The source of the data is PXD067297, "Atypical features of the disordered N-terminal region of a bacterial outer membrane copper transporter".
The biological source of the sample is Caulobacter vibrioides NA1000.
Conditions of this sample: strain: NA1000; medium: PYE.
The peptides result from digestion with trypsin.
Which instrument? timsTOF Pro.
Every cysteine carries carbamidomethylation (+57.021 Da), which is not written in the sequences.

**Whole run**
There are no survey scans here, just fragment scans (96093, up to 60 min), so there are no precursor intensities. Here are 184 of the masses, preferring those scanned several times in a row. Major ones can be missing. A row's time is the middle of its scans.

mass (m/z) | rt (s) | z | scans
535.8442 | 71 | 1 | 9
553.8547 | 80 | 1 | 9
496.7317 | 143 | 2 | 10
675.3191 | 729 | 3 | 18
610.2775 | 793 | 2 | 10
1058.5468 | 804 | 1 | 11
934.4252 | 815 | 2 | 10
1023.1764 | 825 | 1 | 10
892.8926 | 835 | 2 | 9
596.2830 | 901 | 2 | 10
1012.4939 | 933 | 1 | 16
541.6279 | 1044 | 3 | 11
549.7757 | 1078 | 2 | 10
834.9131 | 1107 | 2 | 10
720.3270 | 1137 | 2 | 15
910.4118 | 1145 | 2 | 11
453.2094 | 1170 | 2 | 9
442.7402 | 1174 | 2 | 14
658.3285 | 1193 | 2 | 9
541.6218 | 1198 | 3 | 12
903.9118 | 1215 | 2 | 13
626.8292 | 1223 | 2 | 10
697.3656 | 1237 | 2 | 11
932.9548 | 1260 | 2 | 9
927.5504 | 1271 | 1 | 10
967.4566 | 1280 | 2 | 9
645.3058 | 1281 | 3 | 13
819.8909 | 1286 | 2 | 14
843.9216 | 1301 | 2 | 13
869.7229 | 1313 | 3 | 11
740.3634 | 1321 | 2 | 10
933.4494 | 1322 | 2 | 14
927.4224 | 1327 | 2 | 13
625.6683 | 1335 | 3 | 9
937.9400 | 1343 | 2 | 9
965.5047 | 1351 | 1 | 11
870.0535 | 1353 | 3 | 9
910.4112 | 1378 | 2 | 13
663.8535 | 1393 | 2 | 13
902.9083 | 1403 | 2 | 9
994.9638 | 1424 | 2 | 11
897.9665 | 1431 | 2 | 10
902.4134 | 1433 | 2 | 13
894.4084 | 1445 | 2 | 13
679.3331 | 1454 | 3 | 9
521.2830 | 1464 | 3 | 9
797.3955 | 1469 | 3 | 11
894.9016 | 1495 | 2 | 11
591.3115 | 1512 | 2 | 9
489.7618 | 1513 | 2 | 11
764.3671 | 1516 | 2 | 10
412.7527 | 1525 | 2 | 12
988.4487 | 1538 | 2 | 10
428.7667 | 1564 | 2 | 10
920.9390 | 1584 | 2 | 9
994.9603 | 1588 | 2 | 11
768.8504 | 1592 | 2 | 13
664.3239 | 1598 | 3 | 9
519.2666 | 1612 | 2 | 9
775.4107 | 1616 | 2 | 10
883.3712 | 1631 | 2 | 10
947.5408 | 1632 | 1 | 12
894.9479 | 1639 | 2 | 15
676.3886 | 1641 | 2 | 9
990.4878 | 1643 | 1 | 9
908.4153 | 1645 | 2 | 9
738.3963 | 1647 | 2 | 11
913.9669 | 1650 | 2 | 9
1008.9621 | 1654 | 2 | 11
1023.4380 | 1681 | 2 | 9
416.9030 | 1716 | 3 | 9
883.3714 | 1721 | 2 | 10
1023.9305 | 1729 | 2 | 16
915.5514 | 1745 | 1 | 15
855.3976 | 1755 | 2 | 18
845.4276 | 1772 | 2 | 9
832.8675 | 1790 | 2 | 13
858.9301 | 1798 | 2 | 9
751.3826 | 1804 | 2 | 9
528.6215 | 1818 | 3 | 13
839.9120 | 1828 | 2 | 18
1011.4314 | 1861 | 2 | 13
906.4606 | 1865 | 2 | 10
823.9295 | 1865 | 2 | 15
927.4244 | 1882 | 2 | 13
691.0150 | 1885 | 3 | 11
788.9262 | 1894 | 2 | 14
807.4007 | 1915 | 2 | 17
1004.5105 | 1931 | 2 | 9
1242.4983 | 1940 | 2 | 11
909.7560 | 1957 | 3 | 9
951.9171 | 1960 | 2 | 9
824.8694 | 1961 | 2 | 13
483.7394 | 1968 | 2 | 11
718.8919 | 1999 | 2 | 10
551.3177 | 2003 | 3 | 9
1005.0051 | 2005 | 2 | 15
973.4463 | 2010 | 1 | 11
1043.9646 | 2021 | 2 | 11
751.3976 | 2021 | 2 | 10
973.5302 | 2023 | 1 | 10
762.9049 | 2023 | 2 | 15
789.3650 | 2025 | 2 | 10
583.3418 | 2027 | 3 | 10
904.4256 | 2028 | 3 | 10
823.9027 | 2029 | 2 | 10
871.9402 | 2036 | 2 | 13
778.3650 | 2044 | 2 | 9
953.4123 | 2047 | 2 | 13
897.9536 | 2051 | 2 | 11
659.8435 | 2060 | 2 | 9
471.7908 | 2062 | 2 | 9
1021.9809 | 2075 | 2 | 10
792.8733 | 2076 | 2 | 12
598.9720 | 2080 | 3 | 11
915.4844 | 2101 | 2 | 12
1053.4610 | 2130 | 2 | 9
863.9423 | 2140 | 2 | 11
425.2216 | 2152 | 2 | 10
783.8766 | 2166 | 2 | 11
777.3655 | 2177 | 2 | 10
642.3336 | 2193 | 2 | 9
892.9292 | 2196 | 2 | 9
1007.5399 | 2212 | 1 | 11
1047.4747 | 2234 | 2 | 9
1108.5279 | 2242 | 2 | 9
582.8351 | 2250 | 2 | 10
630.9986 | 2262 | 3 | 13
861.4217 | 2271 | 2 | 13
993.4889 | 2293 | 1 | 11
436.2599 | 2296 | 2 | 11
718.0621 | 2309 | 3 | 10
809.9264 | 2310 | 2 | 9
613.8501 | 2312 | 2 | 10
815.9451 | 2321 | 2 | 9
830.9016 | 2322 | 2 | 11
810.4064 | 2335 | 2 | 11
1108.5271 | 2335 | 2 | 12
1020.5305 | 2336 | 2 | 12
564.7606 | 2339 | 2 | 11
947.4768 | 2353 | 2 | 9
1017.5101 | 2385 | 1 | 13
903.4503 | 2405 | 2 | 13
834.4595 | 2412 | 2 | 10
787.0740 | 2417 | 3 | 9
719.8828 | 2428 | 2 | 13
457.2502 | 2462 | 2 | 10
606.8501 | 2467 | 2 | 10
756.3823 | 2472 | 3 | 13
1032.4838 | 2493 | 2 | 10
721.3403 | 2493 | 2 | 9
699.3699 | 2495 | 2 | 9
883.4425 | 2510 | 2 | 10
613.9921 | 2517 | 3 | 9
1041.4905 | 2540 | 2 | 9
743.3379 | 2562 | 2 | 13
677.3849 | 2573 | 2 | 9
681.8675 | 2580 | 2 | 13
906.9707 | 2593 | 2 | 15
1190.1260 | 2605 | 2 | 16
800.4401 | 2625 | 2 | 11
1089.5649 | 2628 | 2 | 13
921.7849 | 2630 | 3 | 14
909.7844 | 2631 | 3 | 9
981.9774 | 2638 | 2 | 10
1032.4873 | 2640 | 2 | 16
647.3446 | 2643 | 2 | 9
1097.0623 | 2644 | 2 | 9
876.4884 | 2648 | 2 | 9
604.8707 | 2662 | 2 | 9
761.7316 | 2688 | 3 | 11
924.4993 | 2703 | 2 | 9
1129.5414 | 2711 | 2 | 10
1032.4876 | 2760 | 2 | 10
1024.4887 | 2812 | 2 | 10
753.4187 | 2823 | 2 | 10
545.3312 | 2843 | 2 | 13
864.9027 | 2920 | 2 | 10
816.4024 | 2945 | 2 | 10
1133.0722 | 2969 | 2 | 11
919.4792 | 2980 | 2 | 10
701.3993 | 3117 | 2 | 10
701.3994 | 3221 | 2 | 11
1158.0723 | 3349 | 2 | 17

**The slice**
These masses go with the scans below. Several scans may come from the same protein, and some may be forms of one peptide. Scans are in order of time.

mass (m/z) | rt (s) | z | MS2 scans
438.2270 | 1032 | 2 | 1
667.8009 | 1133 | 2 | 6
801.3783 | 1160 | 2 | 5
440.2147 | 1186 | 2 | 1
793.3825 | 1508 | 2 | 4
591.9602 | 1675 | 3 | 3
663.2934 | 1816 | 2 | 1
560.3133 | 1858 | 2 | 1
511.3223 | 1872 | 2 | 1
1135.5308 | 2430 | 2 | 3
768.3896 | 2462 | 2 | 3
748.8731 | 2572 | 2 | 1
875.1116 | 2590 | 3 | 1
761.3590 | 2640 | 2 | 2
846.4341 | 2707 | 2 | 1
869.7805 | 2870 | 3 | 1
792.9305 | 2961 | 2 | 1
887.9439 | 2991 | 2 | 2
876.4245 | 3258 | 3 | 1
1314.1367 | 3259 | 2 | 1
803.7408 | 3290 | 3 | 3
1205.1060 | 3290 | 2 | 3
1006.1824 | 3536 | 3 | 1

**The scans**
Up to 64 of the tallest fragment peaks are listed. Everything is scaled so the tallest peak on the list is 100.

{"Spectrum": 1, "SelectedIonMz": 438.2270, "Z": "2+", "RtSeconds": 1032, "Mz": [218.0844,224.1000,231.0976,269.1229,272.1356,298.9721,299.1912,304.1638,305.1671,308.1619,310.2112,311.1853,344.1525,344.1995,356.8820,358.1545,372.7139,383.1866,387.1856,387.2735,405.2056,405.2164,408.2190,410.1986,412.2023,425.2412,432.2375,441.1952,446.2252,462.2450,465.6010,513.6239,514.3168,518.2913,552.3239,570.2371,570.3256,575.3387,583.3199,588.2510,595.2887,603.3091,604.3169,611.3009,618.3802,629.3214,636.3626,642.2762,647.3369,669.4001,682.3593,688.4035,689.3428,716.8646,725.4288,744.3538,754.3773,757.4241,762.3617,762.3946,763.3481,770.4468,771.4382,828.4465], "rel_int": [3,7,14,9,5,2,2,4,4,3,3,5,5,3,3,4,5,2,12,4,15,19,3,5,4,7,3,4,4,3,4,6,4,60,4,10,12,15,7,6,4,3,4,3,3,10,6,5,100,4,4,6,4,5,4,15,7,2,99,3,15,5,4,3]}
Leading candidate: LDELTER (very high, 99%)
What each peak is: 231.0976 (TE internal) | 304.1638 (y2) | 358.1545 (b3) | 405.2056 (y3) | 518.2913 (y4) | 629.3214 (y5-H2O) | 647.3369 (y5) | 744.3538 (y6-H2O) | 762.3617 (y6)

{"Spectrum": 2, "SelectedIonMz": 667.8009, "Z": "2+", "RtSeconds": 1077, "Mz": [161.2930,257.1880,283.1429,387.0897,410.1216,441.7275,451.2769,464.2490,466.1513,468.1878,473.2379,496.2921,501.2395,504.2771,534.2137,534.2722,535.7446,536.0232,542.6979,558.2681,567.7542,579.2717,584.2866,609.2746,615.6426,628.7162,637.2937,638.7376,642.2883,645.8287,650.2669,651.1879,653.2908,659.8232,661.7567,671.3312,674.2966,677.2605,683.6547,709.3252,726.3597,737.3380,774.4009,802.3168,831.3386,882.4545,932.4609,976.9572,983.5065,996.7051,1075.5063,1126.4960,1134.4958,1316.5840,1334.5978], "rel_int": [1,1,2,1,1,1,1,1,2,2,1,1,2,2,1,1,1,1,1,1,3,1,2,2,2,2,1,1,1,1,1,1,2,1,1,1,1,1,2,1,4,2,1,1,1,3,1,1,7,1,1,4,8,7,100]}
Leading candidate: HADGSTFDEVTR (high, 90%)
What each peak is: 468.1878 (b5) | 504.2771 (y4) | 831.3386 (b8) | 1126.4960 (y10) | 1334.5978 (precursor)

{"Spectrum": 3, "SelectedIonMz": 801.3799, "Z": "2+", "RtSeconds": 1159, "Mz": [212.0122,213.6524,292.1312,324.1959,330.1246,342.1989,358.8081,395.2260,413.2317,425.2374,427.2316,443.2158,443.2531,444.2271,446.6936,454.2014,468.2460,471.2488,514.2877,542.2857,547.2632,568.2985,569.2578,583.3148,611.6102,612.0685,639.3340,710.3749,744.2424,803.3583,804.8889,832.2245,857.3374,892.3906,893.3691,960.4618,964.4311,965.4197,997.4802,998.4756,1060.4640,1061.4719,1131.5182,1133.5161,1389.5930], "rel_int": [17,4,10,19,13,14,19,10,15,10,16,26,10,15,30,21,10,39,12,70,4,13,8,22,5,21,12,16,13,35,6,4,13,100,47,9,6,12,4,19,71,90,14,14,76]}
Leading candidate: VIEEAPAPGM(+15.99)DEATR (high, 90%)
What each peak is: 324.1959 (b3-H2O) | 342.1989 (b3) | 443.2158 (IEEA internal) | 443.2531 (a4) | 446.6936 (y8²⁺) | 471.2488 (b4) | 514.2877 (a5) | 542.2857 (b5) | 639.3340 (b6) | 710.3749 (b7) | 892.3906 (y8) | 1060.4640 (y10) | 1061.4719 (y10+i) | 1131.5182 (y11) | 1389.5930 (y13)

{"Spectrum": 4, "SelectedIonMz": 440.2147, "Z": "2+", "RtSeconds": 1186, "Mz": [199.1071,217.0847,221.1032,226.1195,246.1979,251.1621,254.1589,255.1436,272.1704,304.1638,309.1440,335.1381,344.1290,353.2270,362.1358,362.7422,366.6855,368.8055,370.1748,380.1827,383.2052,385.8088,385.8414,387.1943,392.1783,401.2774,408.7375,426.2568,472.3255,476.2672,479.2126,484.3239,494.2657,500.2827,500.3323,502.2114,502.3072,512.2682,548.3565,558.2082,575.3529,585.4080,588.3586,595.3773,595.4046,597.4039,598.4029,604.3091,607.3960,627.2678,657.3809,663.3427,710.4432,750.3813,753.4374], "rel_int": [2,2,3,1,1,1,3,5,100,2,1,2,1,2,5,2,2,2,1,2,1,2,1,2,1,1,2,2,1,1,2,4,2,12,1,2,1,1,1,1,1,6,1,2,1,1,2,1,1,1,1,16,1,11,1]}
Leading candidate: ESYLDPR (very high, 99%)
What each peak is: 217.0847 (b2) | 254.1589 (y2-H2O) | 255.1436 (y2-NH3) | 272.1704 (y2) | 362.1358 (b3-H2O) | 366.6855 (y6-H2O²⁺) | 370.1748 (y3-NH3) | 387.1943 (y3) | 392.1783 (YLD internal) | 479.2126 (SYLD internal) | 500.2827 (y4) | 663.3427 (y5) | 750.3813 (y6)

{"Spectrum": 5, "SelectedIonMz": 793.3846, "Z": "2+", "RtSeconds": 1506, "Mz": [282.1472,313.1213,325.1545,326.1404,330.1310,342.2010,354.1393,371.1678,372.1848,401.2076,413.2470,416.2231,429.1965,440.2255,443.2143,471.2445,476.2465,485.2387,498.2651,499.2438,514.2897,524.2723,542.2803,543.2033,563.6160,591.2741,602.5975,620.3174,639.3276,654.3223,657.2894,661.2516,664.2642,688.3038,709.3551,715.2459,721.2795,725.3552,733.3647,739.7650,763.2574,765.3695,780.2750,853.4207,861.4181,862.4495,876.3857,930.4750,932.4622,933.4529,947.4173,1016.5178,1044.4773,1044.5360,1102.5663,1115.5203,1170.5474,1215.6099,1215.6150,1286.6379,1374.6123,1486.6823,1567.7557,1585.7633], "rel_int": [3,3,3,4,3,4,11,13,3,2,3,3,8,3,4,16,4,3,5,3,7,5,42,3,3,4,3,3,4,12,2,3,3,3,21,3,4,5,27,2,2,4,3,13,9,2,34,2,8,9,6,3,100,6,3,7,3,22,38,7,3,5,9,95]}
Against scan 3, the neutral mass is about 15.99 Da lighter. Shared peaks include scan 3's b3, b4, b5 and b6. Shifted by that mass: that scan's y8 to 876.3857, y10 to 1044.4773, y11 to 1115.5203.
Leading candidate: VIEEAPAPGMDEATR (very high, 99%)
What each peak is: 330.1310 (EEA internal) | 342.2010 (b3) | 443.2143 (IEEA internal) | 471.2445 (b4) | 476.2465 (y4) | 514.2897 (a5) | 524.2723 (b5-H2O) | 542.2803 (b5) | 591.2741 (y5) | 639.3276 (b6) | 876.3857 (y8) | 947.4173 (y9) | 1044.4773 (y10) | 1115.5203 (y11) | 1486.6823 (y14)

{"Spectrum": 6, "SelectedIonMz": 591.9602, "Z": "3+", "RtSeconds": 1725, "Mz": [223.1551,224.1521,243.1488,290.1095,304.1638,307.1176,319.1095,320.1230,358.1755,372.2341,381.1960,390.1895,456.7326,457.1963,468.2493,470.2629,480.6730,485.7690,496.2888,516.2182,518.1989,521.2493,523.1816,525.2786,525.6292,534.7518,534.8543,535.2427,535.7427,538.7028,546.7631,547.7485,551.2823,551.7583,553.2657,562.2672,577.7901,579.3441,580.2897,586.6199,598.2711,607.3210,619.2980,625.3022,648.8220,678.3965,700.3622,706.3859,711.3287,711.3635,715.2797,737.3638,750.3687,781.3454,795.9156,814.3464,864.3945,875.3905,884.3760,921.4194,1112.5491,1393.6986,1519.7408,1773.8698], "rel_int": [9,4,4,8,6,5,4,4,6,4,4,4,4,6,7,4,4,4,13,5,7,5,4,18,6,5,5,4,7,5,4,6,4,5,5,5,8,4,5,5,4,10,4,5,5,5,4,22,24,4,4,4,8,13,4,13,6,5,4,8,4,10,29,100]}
Leading candidate: HIEVQVFGDSHGNVVH (very high, 99%)
What each peak is: 223.1551 (a2) | 304.1638 (b5²⁺) | 320.1230 (FGD internal) | 468.2493 (y4) | 470.2629 (IEVQ internal) | 525.2786 (y5) | 534.7518 (y10²⁺) | 607.3210 (b5) | 625.3022 (b11²⁺) | 678.3965 (a6) | 706.3859 (b6) | 864.3945 (y8) | 921.4194 (y9) | 1112.5491 (b10) | 1519.7408 (b14) | 1773.8698 (precursor)

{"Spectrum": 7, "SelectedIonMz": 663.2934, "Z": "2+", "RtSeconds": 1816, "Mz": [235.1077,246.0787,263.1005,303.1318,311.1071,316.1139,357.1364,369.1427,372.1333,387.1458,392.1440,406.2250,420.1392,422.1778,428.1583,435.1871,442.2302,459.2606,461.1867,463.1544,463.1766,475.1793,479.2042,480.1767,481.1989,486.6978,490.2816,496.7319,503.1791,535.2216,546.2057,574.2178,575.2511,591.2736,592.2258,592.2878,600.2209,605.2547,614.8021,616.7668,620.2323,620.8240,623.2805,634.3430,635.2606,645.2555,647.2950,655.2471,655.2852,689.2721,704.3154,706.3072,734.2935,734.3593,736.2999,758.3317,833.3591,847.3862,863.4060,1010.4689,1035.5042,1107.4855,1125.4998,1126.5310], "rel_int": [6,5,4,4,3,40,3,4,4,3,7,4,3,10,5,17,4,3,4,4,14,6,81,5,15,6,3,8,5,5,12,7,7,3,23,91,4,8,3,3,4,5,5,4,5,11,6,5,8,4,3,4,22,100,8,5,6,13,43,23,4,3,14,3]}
Leading candidate: AEDFEAALGSCR (very high, 99%)
What each peak is: 235.1077 (DF-CO internal) | 263.1005 (DF internal) | 316.1139 (b3) | 392.1440 (EDF internal) | 422.1778 (y3) | 435.1871 (a4) | 461.1867 (y4-H2O) | 463.1766 (b4) | 479.2042 (y4) | 496.7319 (y9-H2O²⁺) | 574.2178 (b5-H2O) | 575.2511 (y5-NH3) | 592.2258 (b5) | 592.2878 (y5) | 645.2555 (b6-H2O) | 706.3072 (a7) | 734.2935 (b7) | 734.3593 (y7) | 847.3862 (b8) | 863.4060 (y8) | 1010.4689 (y9) | 1107.4855 (y10-H2O) | 1125.4998 (y10)

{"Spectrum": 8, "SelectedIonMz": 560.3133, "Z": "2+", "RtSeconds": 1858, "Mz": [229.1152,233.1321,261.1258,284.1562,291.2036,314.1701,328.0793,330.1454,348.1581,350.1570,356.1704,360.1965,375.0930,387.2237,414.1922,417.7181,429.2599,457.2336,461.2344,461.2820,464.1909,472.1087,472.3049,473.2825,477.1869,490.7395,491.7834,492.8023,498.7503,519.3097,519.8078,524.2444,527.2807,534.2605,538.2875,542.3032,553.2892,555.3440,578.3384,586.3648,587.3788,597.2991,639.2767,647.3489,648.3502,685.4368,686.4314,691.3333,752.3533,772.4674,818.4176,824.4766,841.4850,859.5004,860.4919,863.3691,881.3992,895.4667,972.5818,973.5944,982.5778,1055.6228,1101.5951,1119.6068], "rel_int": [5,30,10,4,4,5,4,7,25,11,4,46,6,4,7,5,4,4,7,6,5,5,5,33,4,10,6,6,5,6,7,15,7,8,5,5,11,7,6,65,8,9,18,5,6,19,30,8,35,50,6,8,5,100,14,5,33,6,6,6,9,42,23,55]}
Leading candidate: M(+15.99)LSSVLIANR (very high, 99%)
What each peak is: 233.1321 (a2) | 261.1258 (b2) | 330.1454 (b3-H2O) | 348.1581 (b3) | 360.1965 (y3) | 387.2237 (LSSV internal) | 473.2825 (y4) | 534.2605 (b5) | 586.3648 (y5) | 647.3489 (b6) | 685.4368 (y6) | 772.4674 (y7) | 841.4850 (y8-H2O) | 859.5004 (y8) | 972.5818 (y9)

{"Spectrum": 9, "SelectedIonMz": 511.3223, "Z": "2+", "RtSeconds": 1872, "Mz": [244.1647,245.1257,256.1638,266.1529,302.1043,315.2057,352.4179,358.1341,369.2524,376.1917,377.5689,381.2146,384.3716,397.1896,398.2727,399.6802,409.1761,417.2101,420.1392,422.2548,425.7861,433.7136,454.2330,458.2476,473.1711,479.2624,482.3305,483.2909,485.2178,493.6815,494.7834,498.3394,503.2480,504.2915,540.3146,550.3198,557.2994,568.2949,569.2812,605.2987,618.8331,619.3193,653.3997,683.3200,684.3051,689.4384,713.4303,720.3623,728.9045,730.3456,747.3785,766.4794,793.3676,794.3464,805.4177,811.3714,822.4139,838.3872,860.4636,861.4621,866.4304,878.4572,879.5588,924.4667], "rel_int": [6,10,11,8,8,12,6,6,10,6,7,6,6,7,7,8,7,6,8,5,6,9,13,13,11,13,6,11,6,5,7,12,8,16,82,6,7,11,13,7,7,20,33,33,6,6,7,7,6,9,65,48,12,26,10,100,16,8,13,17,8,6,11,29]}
Leading candidate: AAILIGPAPAK (very high, 99%)
What each peak is: 256.1638 (b3) | 315.2057 (y3) | 369.2524 (b4) | 482.3305 (b5) | 483.2909 (y5) | 540.3146 (y6) | 653.3997 (y7) | 689.4384 (b8-H2O) | 766.4794 (y8) | 879.5588 (y9)

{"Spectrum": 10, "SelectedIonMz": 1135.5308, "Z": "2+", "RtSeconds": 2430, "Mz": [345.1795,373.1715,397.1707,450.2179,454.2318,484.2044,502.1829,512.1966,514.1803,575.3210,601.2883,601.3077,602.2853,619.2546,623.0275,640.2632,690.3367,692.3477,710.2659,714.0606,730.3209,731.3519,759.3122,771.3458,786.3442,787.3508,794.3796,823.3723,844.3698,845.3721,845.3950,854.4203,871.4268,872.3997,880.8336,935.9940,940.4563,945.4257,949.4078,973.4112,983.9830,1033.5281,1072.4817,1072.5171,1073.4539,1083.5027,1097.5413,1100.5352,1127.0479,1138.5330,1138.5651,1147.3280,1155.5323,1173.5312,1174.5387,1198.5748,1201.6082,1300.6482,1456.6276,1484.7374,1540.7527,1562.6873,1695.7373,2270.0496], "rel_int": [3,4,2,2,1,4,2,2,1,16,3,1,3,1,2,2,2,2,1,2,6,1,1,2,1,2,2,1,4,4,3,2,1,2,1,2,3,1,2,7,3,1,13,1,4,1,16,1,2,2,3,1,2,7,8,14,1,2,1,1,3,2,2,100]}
Leading candidate: VDSAVEEGGEVTPFYDPM(+15.99)IAK (very high, 99%)
What each peak is: 345.1795 (a4) | 373.1715 (b4) | 454.2318 (b5-H2O) | 575.3210 (y5) | 601.2883 (b6) | 690.3367 (y6) | 730.3209 (b7) | 787.3508 (b8) | 844.3698 (b9) | 940.4563 (y17-H2O²⁺) | 973.4112 (b10) | 1072.4817 (b11) | 1097.5413 (y9) | 1155.5323 (b12-H2O) | 1173.5312 (b12) | 1174.5387 (b12+i) | 1198.5748 (y10) | 1540.7527 (y14) | 1562.6873 (b15-H2O) | 1695.7373 (b16) | 2270.0496 (precursor)

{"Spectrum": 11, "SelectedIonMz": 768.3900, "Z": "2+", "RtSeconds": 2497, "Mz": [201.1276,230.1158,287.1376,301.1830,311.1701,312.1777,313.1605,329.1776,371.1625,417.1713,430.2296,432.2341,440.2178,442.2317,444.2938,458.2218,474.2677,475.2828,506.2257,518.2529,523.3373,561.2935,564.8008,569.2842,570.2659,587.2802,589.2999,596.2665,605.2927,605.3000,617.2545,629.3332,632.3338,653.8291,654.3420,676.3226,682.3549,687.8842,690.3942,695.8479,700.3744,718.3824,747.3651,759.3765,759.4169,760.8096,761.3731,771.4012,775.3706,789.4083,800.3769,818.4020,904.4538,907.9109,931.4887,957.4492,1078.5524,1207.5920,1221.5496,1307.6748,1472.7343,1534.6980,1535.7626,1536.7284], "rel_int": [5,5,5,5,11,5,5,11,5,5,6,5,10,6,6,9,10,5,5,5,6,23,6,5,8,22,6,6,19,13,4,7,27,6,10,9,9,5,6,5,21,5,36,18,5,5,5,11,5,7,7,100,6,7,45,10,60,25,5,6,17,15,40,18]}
Leading candidate: AGTVEFIADASEGLR (very high, 99%)
What each peak is: 230.1158 (b3) | 311.1701 (b4-H2O) | 329.1776 (b4) | 430.2296 (a5) | 440.2178 (b5-H2O) | 458.2218 (b5) | 474.2677 (y4) | 561.2935 (y5) | 587.2802 (b6-H2O) | 605.2927 (b6) | 632.3338 (y6) | 653.8291 (y12²⁺) | 695.8479 (y13-NH3²⁺) | 700.3744 (b7-H2O) | 718.3824 (b7) | 747.3651 (y7) | 759.3765 (precursor-H2O²⁺) | 771.4012 (b8-H2O) | 789.4083 (b8) | 800.3769 (y8-H2O) | 818.4020 (y8) | 904.4538 (b9) | 931.4887 (y9) | 957.4492 (b10-H2O) | 1078.5524 (y10) | 1207.5920 (y11) | 1535.7626 (precursor)

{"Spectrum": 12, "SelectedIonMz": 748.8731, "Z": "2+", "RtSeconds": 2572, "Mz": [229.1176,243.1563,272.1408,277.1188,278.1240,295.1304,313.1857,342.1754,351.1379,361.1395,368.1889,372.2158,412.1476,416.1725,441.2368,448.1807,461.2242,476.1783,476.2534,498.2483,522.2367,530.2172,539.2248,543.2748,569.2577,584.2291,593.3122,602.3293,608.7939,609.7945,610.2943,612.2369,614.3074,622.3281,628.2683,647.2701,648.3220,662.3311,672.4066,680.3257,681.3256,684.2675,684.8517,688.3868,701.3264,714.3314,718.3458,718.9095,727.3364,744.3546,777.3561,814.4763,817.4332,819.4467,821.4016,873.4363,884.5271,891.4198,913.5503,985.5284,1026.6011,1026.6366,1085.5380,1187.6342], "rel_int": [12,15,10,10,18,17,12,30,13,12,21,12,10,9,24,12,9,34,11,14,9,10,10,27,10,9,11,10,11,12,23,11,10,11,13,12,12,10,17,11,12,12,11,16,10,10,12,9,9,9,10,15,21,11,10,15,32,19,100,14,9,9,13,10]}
Leading candidate: AAQAVNYVGAGTVEF (high, 85%)
What each peak is: 277.1188 (y2-H2O) | 295.1304 (y2) | 342.1754 (b4) | 441.2368 (b5) | 680.3257 (y7) | 701.3264 (b7-NH3) | 718.3458 (b7) | 817.4332 (b8) | 1085.5380 (b12-H2O)

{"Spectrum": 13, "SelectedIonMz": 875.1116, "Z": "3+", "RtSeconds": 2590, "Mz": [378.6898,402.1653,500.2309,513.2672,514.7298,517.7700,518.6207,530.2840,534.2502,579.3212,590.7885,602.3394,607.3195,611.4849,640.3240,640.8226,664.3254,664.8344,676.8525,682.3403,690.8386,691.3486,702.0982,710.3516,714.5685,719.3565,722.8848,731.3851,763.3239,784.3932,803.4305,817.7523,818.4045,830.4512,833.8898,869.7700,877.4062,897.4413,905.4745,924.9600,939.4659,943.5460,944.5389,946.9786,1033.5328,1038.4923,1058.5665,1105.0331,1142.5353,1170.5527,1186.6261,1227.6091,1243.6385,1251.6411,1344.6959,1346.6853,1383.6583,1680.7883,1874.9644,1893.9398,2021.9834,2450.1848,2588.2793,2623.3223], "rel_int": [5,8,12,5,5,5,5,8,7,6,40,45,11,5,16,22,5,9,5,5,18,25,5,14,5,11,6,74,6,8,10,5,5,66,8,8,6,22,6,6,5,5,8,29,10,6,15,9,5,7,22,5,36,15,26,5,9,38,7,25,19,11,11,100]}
Leading candidate: LQVEHPVTEM(+15.99)VTGQDLVEWQLR (very high, 99%)
What each peak is: 402.1653 (TGQD internal) | 579.3212 (a5) | 590.7885 (b10²⁺) | 602.3394 (y4) | 607.3195 (b5) | 640.3240 (b11²⁺) | 640.8226 (b11²⁺+i) | 664.3254 (y11-NH3²⁺) | 682.3403 (b12-NH3²⁺) | 690.8386 (b12²⁺) | 710.3516 (b13-H2O²⁺) | 719.3565 (b13²⁺) | 731.3851 (y5) | 803.4305 (b7) | 830.4512 (y6) | 897.4413 (b16²⁺) | 943.5460 (y7) | 946.9786 (b17²⁺) | 1033.5328 (b9) | 1058.5665 (y8) | 1186.6261 (y9) | 1243.6385 (y10) | 1344.6959 (y11) | 1680.7883 (b15) | 2021.9834 (b18) | 2623.3223 (precursor)

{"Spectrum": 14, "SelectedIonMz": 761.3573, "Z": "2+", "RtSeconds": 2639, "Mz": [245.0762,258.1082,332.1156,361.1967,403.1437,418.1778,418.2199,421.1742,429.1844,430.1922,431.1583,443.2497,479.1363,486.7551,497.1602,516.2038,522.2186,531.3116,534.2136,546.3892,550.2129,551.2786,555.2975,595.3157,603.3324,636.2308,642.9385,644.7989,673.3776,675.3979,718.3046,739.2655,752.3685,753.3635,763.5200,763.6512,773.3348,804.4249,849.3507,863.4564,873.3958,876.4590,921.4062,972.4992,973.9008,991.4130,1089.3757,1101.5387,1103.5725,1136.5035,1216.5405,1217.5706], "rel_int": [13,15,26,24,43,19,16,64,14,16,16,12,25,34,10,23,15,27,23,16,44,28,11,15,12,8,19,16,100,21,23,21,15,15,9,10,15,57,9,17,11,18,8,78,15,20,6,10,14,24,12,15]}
Leading candidate: AFSDEPAMAAIGWR (very high, 99%)
What each peak is: 245.0762 (DE internal) | 361.1967 (y2) | 418.2199 (y3) | 421.1742 (b4) | 486.7551 (y9²⁺) | 522.2186 (a5) | 531.3116 (y4) | 550.2129 (b5) | 551.2786 (y10²⁺) | 555.2975 (PAMAAI internal) | 673.3776 (y6) | 718.3046 (b7) | 752.3685 (precursor-H2O²⁺) | 804.4249 (y7) | 849.3507 (b8) | 972.4992 (y9) | 991.4130 (b10) | 1101.5387 (y10)

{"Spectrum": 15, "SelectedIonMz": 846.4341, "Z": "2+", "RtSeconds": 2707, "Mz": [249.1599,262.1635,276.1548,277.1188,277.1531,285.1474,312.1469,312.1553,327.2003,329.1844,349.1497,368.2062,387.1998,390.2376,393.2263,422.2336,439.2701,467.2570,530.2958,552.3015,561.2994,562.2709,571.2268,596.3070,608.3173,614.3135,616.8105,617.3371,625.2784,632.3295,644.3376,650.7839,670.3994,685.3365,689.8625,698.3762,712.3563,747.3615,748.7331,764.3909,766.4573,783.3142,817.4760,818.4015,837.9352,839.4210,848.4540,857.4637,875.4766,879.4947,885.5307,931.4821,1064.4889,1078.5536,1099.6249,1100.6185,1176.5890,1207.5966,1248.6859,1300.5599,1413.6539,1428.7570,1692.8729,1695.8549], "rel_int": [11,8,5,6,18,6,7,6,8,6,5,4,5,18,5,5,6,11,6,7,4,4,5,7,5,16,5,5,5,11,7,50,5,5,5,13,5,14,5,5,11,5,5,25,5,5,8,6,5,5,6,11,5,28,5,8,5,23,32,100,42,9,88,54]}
Against scan 11, this peptide measures about 156.09 Da heavier. Recurring here: that scan's y5, y6, y7, y8, y9, y10 and y11. Shifted by that mass: that scan's b5 to 614.3135 (b7 here).
Leading candidate: VGAGTVEFIADASEGLR (high, 90%)
What each peak is: 467.2570 (b6-H2O) | 561.2994 (y5) | 596.3070 (b7-H2O) | 614.3135 (b7) | 632.3295 (y6) | 747.3615 (y7) | 818.4015 (y8) | 931.4821 (y9) | 1078.5536 (y10) | 1207.5966 (y11)

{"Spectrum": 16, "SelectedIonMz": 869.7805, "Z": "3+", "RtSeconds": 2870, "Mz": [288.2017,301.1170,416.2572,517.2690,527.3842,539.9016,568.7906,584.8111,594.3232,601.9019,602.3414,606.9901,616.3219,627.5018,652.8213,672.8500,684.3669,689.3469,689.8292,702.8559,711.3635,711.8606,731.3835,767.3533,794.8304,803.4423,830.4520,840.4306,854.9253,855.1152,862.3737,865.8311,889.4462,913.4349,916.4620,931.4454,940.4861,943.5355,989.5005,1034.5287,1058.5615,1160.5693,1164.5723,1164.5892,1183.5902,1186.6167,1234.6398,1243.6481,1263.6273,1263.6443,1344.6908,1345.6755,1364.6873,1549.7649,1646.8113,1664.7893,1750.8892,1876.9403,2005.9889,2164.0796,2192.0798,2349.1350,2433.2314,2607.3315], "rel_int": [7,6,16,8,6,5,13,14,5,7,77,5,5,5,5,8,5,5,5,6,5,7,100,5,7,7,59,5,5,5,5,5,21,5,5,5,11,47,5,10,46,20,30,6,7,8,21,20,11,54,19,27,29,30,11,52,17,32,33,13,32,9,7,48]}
Against scan 13, the neutral mass is about 15.99 Da lighter. Shared peaks include that scan's y4, y5, y6, y7, y8, y9, y10 and y11. Shifted by that mass, divided by the ion's charge: scan 13's b13²⁺ to 711.3635, b15 to 1664.7893, b16²⁺ to 889.4462, b18 to 2005.9889.
Leading candidate: LQVEHPVTEMVTGQDLVEWQLR (very high, 99%)
What each peak is: 288.2017 (y2) | 301.1170 (GQD internal) | 416.2572 (y3) | 517.2690 (b9²⁺) | 584.8111 (y9-H2O²⁺) | 602.3414 (y4) | 672.8500 (y11²⁺) | 711.3635 (b13²⁺) | 711.8606 (b13²⁺+i) | 731.3835 (y5) | 803.4423 (b7) | 830.4520 (y6) | 889.4462 (b16²⁺) | 943.5355 (y7) | 1058.5615 (y8) | 1160.5693 (b20²⁺) | 1164.5723 (b10) | 1183.5902 (y20²⁺) | 1186.6167 (y9) | 1243.6481 (y10) | 1263.6443 (b11) | 1344.6908 (y11) | 1364.6873 (b12) | 1549.7649 (b14) | 1664.7893 (b15) | 1876.9403 (b17) | 2005.9889 (b18) | 2164.0796 (a19) | 2192.0798 (b19) | 2349.1350 (y20-NH3) | 2433.2314 (b21) | 2607.3315 (precursor)

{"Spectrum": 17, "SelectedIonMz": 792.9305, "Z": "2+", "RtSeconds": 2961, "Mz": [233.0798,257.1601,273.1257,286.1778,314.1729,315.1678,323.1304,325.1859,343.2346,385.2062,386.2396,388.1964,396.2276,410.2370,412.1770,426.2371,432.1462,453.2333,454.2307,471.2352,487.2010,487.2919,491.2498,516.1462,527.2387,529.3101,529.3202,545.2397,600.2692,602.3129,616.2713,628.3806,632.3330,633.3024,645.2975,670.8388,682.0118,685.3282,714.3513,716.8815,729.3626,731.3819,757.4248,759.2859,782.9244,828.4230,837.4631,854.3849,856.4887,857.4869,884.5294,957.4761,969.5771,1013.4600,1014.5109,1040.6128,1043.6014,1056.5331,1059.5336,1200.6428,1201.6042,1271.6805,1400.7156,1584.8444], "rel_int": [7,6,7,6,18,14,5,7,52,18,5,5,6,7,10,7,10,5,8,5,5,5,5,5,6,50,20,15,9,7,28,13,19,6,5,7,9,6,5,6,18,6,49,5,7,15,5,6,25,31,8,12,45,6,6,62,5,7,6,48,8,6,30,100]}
Leading candidate: LAEACALVEVWPVK (very high, 99%)
What each peak is: 286.1778 (a3) | 314.1729 (b3) | 343.2346 (y3) | 385.2062 (b4) | 527.2387 (b5-H2O) | 529.3101 (y4) | 545.2397 (b5) | 616.2713 (b6) | 628.3806 (y5) | 729.3626 (b7) | 757.4248 (y6) | 828.4230 (b8) | 856.4887 (y7) | 957.4761 (b9) | 969.5771 (y8) | 1040.6128 (y9) | 1056.5331 (b10) | 1200.6428 (y10) | 1271.6805 (y11) | 1400.7156 (y12) | 1584.8444 (precursor)

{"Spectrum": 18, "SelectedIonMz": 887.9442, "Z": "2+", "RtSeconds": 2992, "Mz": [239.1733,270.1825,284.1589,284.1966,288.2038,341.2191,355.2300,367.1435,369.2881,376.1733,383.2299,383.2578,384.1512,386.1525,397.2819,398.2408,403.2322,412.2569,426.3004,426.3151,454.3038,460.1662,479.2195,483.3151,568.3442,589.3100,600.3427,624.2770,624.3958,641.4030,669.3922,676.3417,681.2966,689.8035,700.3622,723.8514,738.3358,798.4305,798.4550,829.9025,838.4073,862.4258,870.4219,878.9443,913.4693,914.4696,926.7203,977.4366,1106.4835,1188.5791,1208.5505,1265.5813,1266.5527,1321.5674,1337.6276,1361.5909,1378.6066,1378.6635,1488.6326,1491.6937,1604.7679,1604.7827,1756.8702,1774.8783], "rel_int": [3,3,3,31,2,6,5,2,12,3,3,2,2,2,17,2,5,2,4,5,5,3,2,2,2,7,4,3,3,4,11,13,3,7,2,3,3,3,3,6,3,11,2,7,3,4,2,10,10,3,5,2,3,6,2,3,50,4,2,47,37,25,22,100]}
Leading candidate: VALIGGGTEDWSWDIR (very high, 99%)
What each peak is: 284.1966 (b3) | 288.2038 (y2) | 341.2191 (LIGG internal) | 369.2881 (a4) | 397.2819 (b4) | 403.2322 (y3) | 454.3038 (b5) | 568.3442 (b7) | 589.3100 (y4) | 624.2770 (y10-NH3²⁺) | 641.4030 (a8) | 669.3922 (b8) | 676.3417 (y5) | 681.2966 (y12-NH3²⁺) | 689.8035 (y12²⁺) | 798.4305 (b9) | 829.9025 (y15-NH3²⁺) | 838.4073 (y15²⁺) | 862.4258 (y6) | 878.9443 (precursor-H2O²⁺) | 913.4693 (b10) | 914.4696 (b10+i) | 977.4366 (y7) | 1106.4835 (y8) | 1321.5674 (y11) | 1361.5909 (y12-NH3) | 1378.6066 (y12) | 1491.6937 (y13) | 1604.7679 (y14) | 1774.8783 (precursor)

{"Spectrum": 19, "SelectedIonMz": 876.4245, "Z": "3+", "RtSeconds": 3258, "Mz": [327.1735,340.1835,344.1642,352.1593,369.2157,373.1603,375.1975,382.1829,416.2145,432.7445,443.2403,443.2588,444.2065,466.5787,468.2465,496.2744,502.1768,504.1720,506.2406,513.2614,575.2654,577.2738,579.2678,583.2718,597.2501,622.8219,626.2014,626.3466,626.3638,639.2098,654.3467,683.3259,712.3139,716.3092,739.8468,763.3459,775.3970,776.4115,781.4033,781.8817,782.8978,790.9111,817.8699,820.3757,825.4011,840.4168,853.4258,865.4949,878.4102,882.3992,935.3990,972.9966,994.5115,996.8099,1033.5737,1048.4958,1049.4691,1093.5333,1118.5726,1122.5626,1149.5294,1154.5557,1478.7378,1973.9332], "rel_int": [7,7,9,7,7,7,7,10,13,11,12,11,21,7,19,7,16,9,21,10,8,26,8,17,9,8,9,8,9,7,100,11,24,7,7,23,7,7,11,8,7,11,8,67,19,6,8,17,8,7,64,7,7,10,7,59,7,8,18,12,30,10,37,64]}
Leading candidate: VASGEPLPLEQDEITLDGWAMEAR (very high, 99%)
What each peak is: 340.1835 (EPL internal) | 375.1975 (y3) | 382.1829 (y6²⁺) | 416.2145 (a5) | 444.2065 (b5) | 468.2465 (PLEQ internal) | 502.1768 (EQDE internal) | 506.2406 (y4) | 575.2654 (y10²⁺) | 577.2738 (y5) | 583.2718 (PLEQD internal) | 626.3466 (a7) | 654.3467 (b7) | 712.3139 (PLEQDE internal) | 763.3459 (y6) | 817.8699 (y14²⁺) | 820.3757 (y7) | 882.3992 (y15²⁺) | 935.3990 (y8) | 1048.4958 (y9) | 1149.5294 (y10) | 1478.7378 (b14) | 1973.9332 (y17)

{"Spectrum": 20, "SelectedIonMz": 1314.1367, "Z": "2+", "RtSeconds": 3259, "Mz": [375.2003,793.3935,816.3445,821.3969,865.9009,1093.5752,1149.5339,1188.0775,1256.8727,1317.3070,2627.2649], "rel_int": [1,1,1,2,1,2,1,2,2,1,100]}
Leading candidate: VASGEPLPLEQDEITLDGWAMEAR (low, 60%)
What each peak is: 375.2003 (y3) | 1149.5339 (y10) | 2627.2649 (precursor)

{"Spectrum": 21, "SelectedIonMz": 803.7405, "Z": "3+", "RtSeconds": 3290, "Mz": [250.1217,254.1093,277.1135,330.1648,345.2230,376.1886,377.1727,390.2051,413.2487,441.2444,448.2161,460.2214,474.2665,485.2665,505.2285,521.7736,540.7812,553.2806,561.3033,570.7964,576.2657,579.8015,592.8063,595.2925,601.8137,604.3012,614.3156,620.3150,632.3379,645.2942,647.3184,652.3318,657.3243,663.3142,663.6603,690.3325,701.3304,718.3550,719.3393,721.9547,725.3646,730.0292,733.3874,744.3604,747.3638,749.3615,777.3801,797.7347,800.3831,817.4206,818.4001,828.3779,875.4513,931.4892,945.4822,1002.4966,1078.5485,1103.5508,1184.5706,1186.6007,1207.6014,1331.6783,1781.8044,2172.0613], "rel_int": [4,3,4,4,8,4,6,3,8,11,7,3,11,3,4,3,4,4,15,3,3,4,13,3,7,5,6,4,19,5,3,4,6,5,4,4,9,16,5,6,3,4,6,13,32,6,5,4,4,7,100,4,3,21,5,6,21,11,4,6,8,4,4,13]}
Against scan 15, this peptide measures about 717.35 Da heavier. Shared peaks include that scan's y5, y6, y7, y8, y9, y10 and y11. Moved by the same mass: scan 15's b7 to 1331.6783 (b14 here).
Leading candidate: AAQAVNYVGAGTVEFIADASEGLR (very high, 99%)
What each peak is: 254.1093 (b3-NH3) | 330.1648 (TVE internal) | 345.2230 (y3) | 376.1886 (VEF internal) | 390.2051 (EFI internal) | 413.2487 (a5) | 441.2444 (b5) | 448.2161 (AVNY internal) | 474.2665 (y4) | 561.3033 (y5) | 595.2925 (y11-H2O²⁺) | 604.3012 (y11²⁺) | 614.3156 (y6-H2O) | 632.3379 (y6) | 701.3304 (b7-NH3) | 718.3550 (b7) | 747.3638 (y7) | 797.7347 (precursor-H2O³⁺) | 800.3831 (b8-NH3) | 817.4206 (b8) | 818.4001 (y8) | 931.4892 (y9) | 945.4822 (b10) | 1002.4966 (b11) | 1078.5485 (y10) | 1103.5508 (b12) | 1207.6014 (y11) | 1331.6783 (b14)

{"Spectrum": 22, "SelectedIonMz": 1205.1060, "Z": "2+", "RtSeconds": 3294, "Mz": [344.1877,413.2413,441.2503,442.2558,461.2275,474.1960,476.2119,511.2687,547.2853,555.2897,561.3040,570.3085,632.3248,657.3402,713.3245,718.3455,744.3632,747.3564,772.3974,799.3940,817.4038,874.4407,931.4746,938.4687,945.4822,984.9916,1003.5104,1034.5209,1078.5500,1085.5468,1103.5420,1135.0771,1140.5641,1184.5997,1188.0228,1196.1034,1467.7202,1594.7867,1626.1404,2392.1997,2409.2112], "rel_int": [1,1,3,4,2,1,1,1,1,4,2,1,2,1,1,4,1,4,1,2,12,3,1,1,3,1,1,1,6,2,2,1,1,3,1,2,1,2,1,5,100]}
Same neutral mass as scan 21, at another charge and at about the same time. Shared peaks include scan 21's b7, b10, b12, y5, y6, y7, y9 and y10.
Leading candidate: AAQAVNYVGAGTVEFIADASEGLR (very high, 99%)
What each peak is: 441.2503 (b5) | 555.2897 (b6) | 561.3040 (y5) | 632.3248 (y6) | 718.3455 (b7) | 747.3564 (y7) | 799.3940 (b8-H2O) | 874.4407 (b9) | 931.4746 (y9) | 945.4822 (b10) | 984.9916 (y19²⁺) | 1034.5209 (y20²⁺) | 1078.5500 (y10) | 1085.5468 (b12-H2O) | 1103.5420 (b12) | 1184.5997 (b13-H2O) | 1196.1034 (precursor-H2O²⁺) | 2409.2112 (precursor)

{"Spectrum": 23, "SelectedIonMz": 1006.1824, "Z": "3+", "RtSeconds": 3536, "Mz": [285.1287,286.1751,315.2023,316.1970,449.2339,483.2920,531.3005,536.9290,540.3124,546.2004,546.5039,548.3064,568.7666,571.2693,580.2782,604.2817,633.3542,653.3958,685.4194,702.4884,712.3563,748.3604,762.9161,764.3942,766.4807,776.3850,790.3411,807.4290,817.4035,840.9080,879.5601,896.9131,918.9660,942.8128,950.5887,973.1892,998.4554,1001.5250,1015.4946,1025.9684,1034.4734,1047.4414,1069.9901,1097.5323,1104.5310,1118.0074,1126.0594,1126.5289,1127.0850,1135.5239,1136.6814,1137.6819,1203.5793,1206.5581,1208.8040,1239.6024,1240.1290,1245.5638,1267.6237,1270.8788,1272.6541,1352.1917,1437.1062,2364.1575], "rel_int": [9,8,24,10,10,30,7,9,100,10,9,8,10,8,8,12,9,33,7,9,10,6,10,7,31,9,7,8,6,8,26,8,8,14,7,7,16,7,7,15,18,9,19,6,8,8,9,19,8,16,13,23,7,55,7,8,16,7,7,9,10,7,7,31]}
Against scan 9, the neutral mass is about 1994.90 Da heavier. The peaks in common include scan 9's y3, y5, y6, y7, y8 and y9. Shifted by that mass: that scan's b4 to 2364.1575 (b23 here).
Leading candidate: TIAVYSEADANAPFVMEADAAILIGPAPAK (high, 90%)
What each peak is: 286.1751 (b3) | 315.2023 (y3) | 483.2920 (y5) | 540.3124 (y6) | 548.3064 (b5) | 604.2817 (PFVME internal) | 653.3958 (y7) | 766.4807 (y8) | 817.4035 (b8-H2O) | 879.5601 (y9) | 1127.0850 (y23²⁺) | 1135.5239 (b11) | 1206.5581 (b12) | 2364.1575 (b23)

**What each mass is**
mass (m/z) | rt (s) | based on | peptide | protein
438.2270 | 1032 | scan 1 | LDELTER | Methylcrotonyl-CoA carboxylase biotin-containing subunit (A0A0H3C9X8)
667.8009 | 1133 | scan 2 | HADGSTFDEVTR | Methylcrotonyl-CoA carboxylase biotin-containing subunit (A0A0H3C9X8)
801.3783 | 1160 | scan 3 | VIEEAPAPGM(+15.99)DEATR | Methylcrotonyl-CoA carboxylase biotin-containing subunit (A0A0H3C9X8)
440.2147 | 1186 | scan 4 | ESYLDPR | Methylcrotonyl-CoA carboxylase biotin-containing subunit (A0A0H3C9X8)
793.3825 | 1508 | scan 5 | VIEEAPAPGMDEATR | Methylcrotonyl-CoA carboxylase biotin-containing subunit (A0A0H3C9X8)
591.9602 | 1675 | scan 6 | HIEVQVFGDSHGNVVH | Methylcrotonyl-CoA carboxylase biotin-containing subunit (A0A0H3C9X8)
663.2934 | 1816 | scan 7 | AEDFEAALGSCR | Methylcrotonyl-CoA carboxylase biotin-containing subunit (A0A0H3C9X8)
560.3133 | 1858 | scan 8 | M(+15.99)LSSVLIANR | Methylcrotonyl-CoA carboxylase biotin-containing subunit (A0A0H3C9X8)
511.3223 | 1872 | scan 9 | AAILIGPAPAK | Methylcrotonyl-CoA carboxylase biotin-containing subunit (A0A0H3C9X8)
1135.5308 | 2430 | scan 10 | VDSAVEEGGEVTPFYDPM(+15.99)IAK | Methylcrotonyl-CoA carboxylase biotin-containing subunit (A0A0H3C9X8)
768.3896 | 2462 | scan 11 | AGTVEFIADASEGLR | Methylcrotonyl-CoA carboxylase biotin-containing subunit (A0A0H3C9X8)
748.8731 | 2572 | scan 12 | AAQAVNYVGAGTVEF | Methylcrotonyl-CoA carboxylase biotin-containing subunit (A0A0H3C9X8)
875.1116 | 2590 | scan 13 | LQVEHPVTEM(+15.99)VTGQDLVEWQLR | Methylcrotonyl-CoA carboxylase biotin-containing subunit (A0A0H3C9X8)
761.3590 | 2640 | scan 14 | AFSDEPAMAAIGWR | Methylcrotonyl-CoA carboxylase biotin-containing subunit (A0A0H3C9X8)
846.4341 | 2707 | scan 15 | VGAGTVEFIADASEGLR | Methylcrotonyl-CoA carboxylase biotin-containing subunit (A0A0H3C9X8)
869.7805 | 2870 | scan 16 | LQVEHPVTEMVTGQDLVEWQLR | Methylcrotonyl-CoA carboxylase biotin-containing subunit (A0A0H3C9X8)
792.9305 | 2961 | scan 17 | LAEACALVEVWPVK | Methylcrotonyl-CoA carboxylase biotin-containing subunit (A0A0H3C9X8)
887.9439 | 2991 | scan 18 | VALIGGGTEDWSWDIR | Methylcrotonyl-CoA carboxylase biotin-containing subunit (A0A0H3C9X8)
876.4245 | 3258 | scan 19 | VASGEPLPLEQDEITLDGWAMEAR | Methylcrotonyl-CoA carboxylase biotin-containing subunit (A0A0H3C9X8)
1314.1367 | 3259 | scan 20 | VASGEPLPLEQDEITLDGWAMEAR (uncertain) | Methylcrotonyl-CoA carboxylase biotin-containing subunit (A0A0H3C9X8), if the peptide is right
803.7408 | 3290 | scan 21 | AAQAVNYVGAGTVEFIADASEGLR | Methylcrotonyl-CoA carboxylase biotin-containing subunit (A0A0H3C9X8)
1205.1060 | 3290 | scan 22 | AAQAVNYVGAGTVEFIADASEGLR | Methylcrotonyl-CoA carboxylase biotin-containing subunit (A0A0H3C9X8)
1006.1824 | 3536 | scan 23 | TIAVYSEADANAPFVMEADAAILIGPAPAK | Methylcrotonyl-CoA carboxylase biotin-containing subunit (A0A0H3C9X8)

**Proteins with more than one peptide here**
- Scans 1, 2, 3, 4, 5, 6, 7, 8, 9, 10, 11, 12, 13, 14, 15, 16, 17, 18, 19, 21, 22 and 23: 19 peptides of Methylcrotonyl-CoA carboxylase biotin-containing subunit (CCNA_02250, A0A0H3C9X8). These scans cover residues 1-10, 28-64, 174-185, 208-223, 238-252, 262-285, 298-343, 372-392, 407-420, 449-469 and 517-544 of its 654 residues. Scan 20 may belong here too.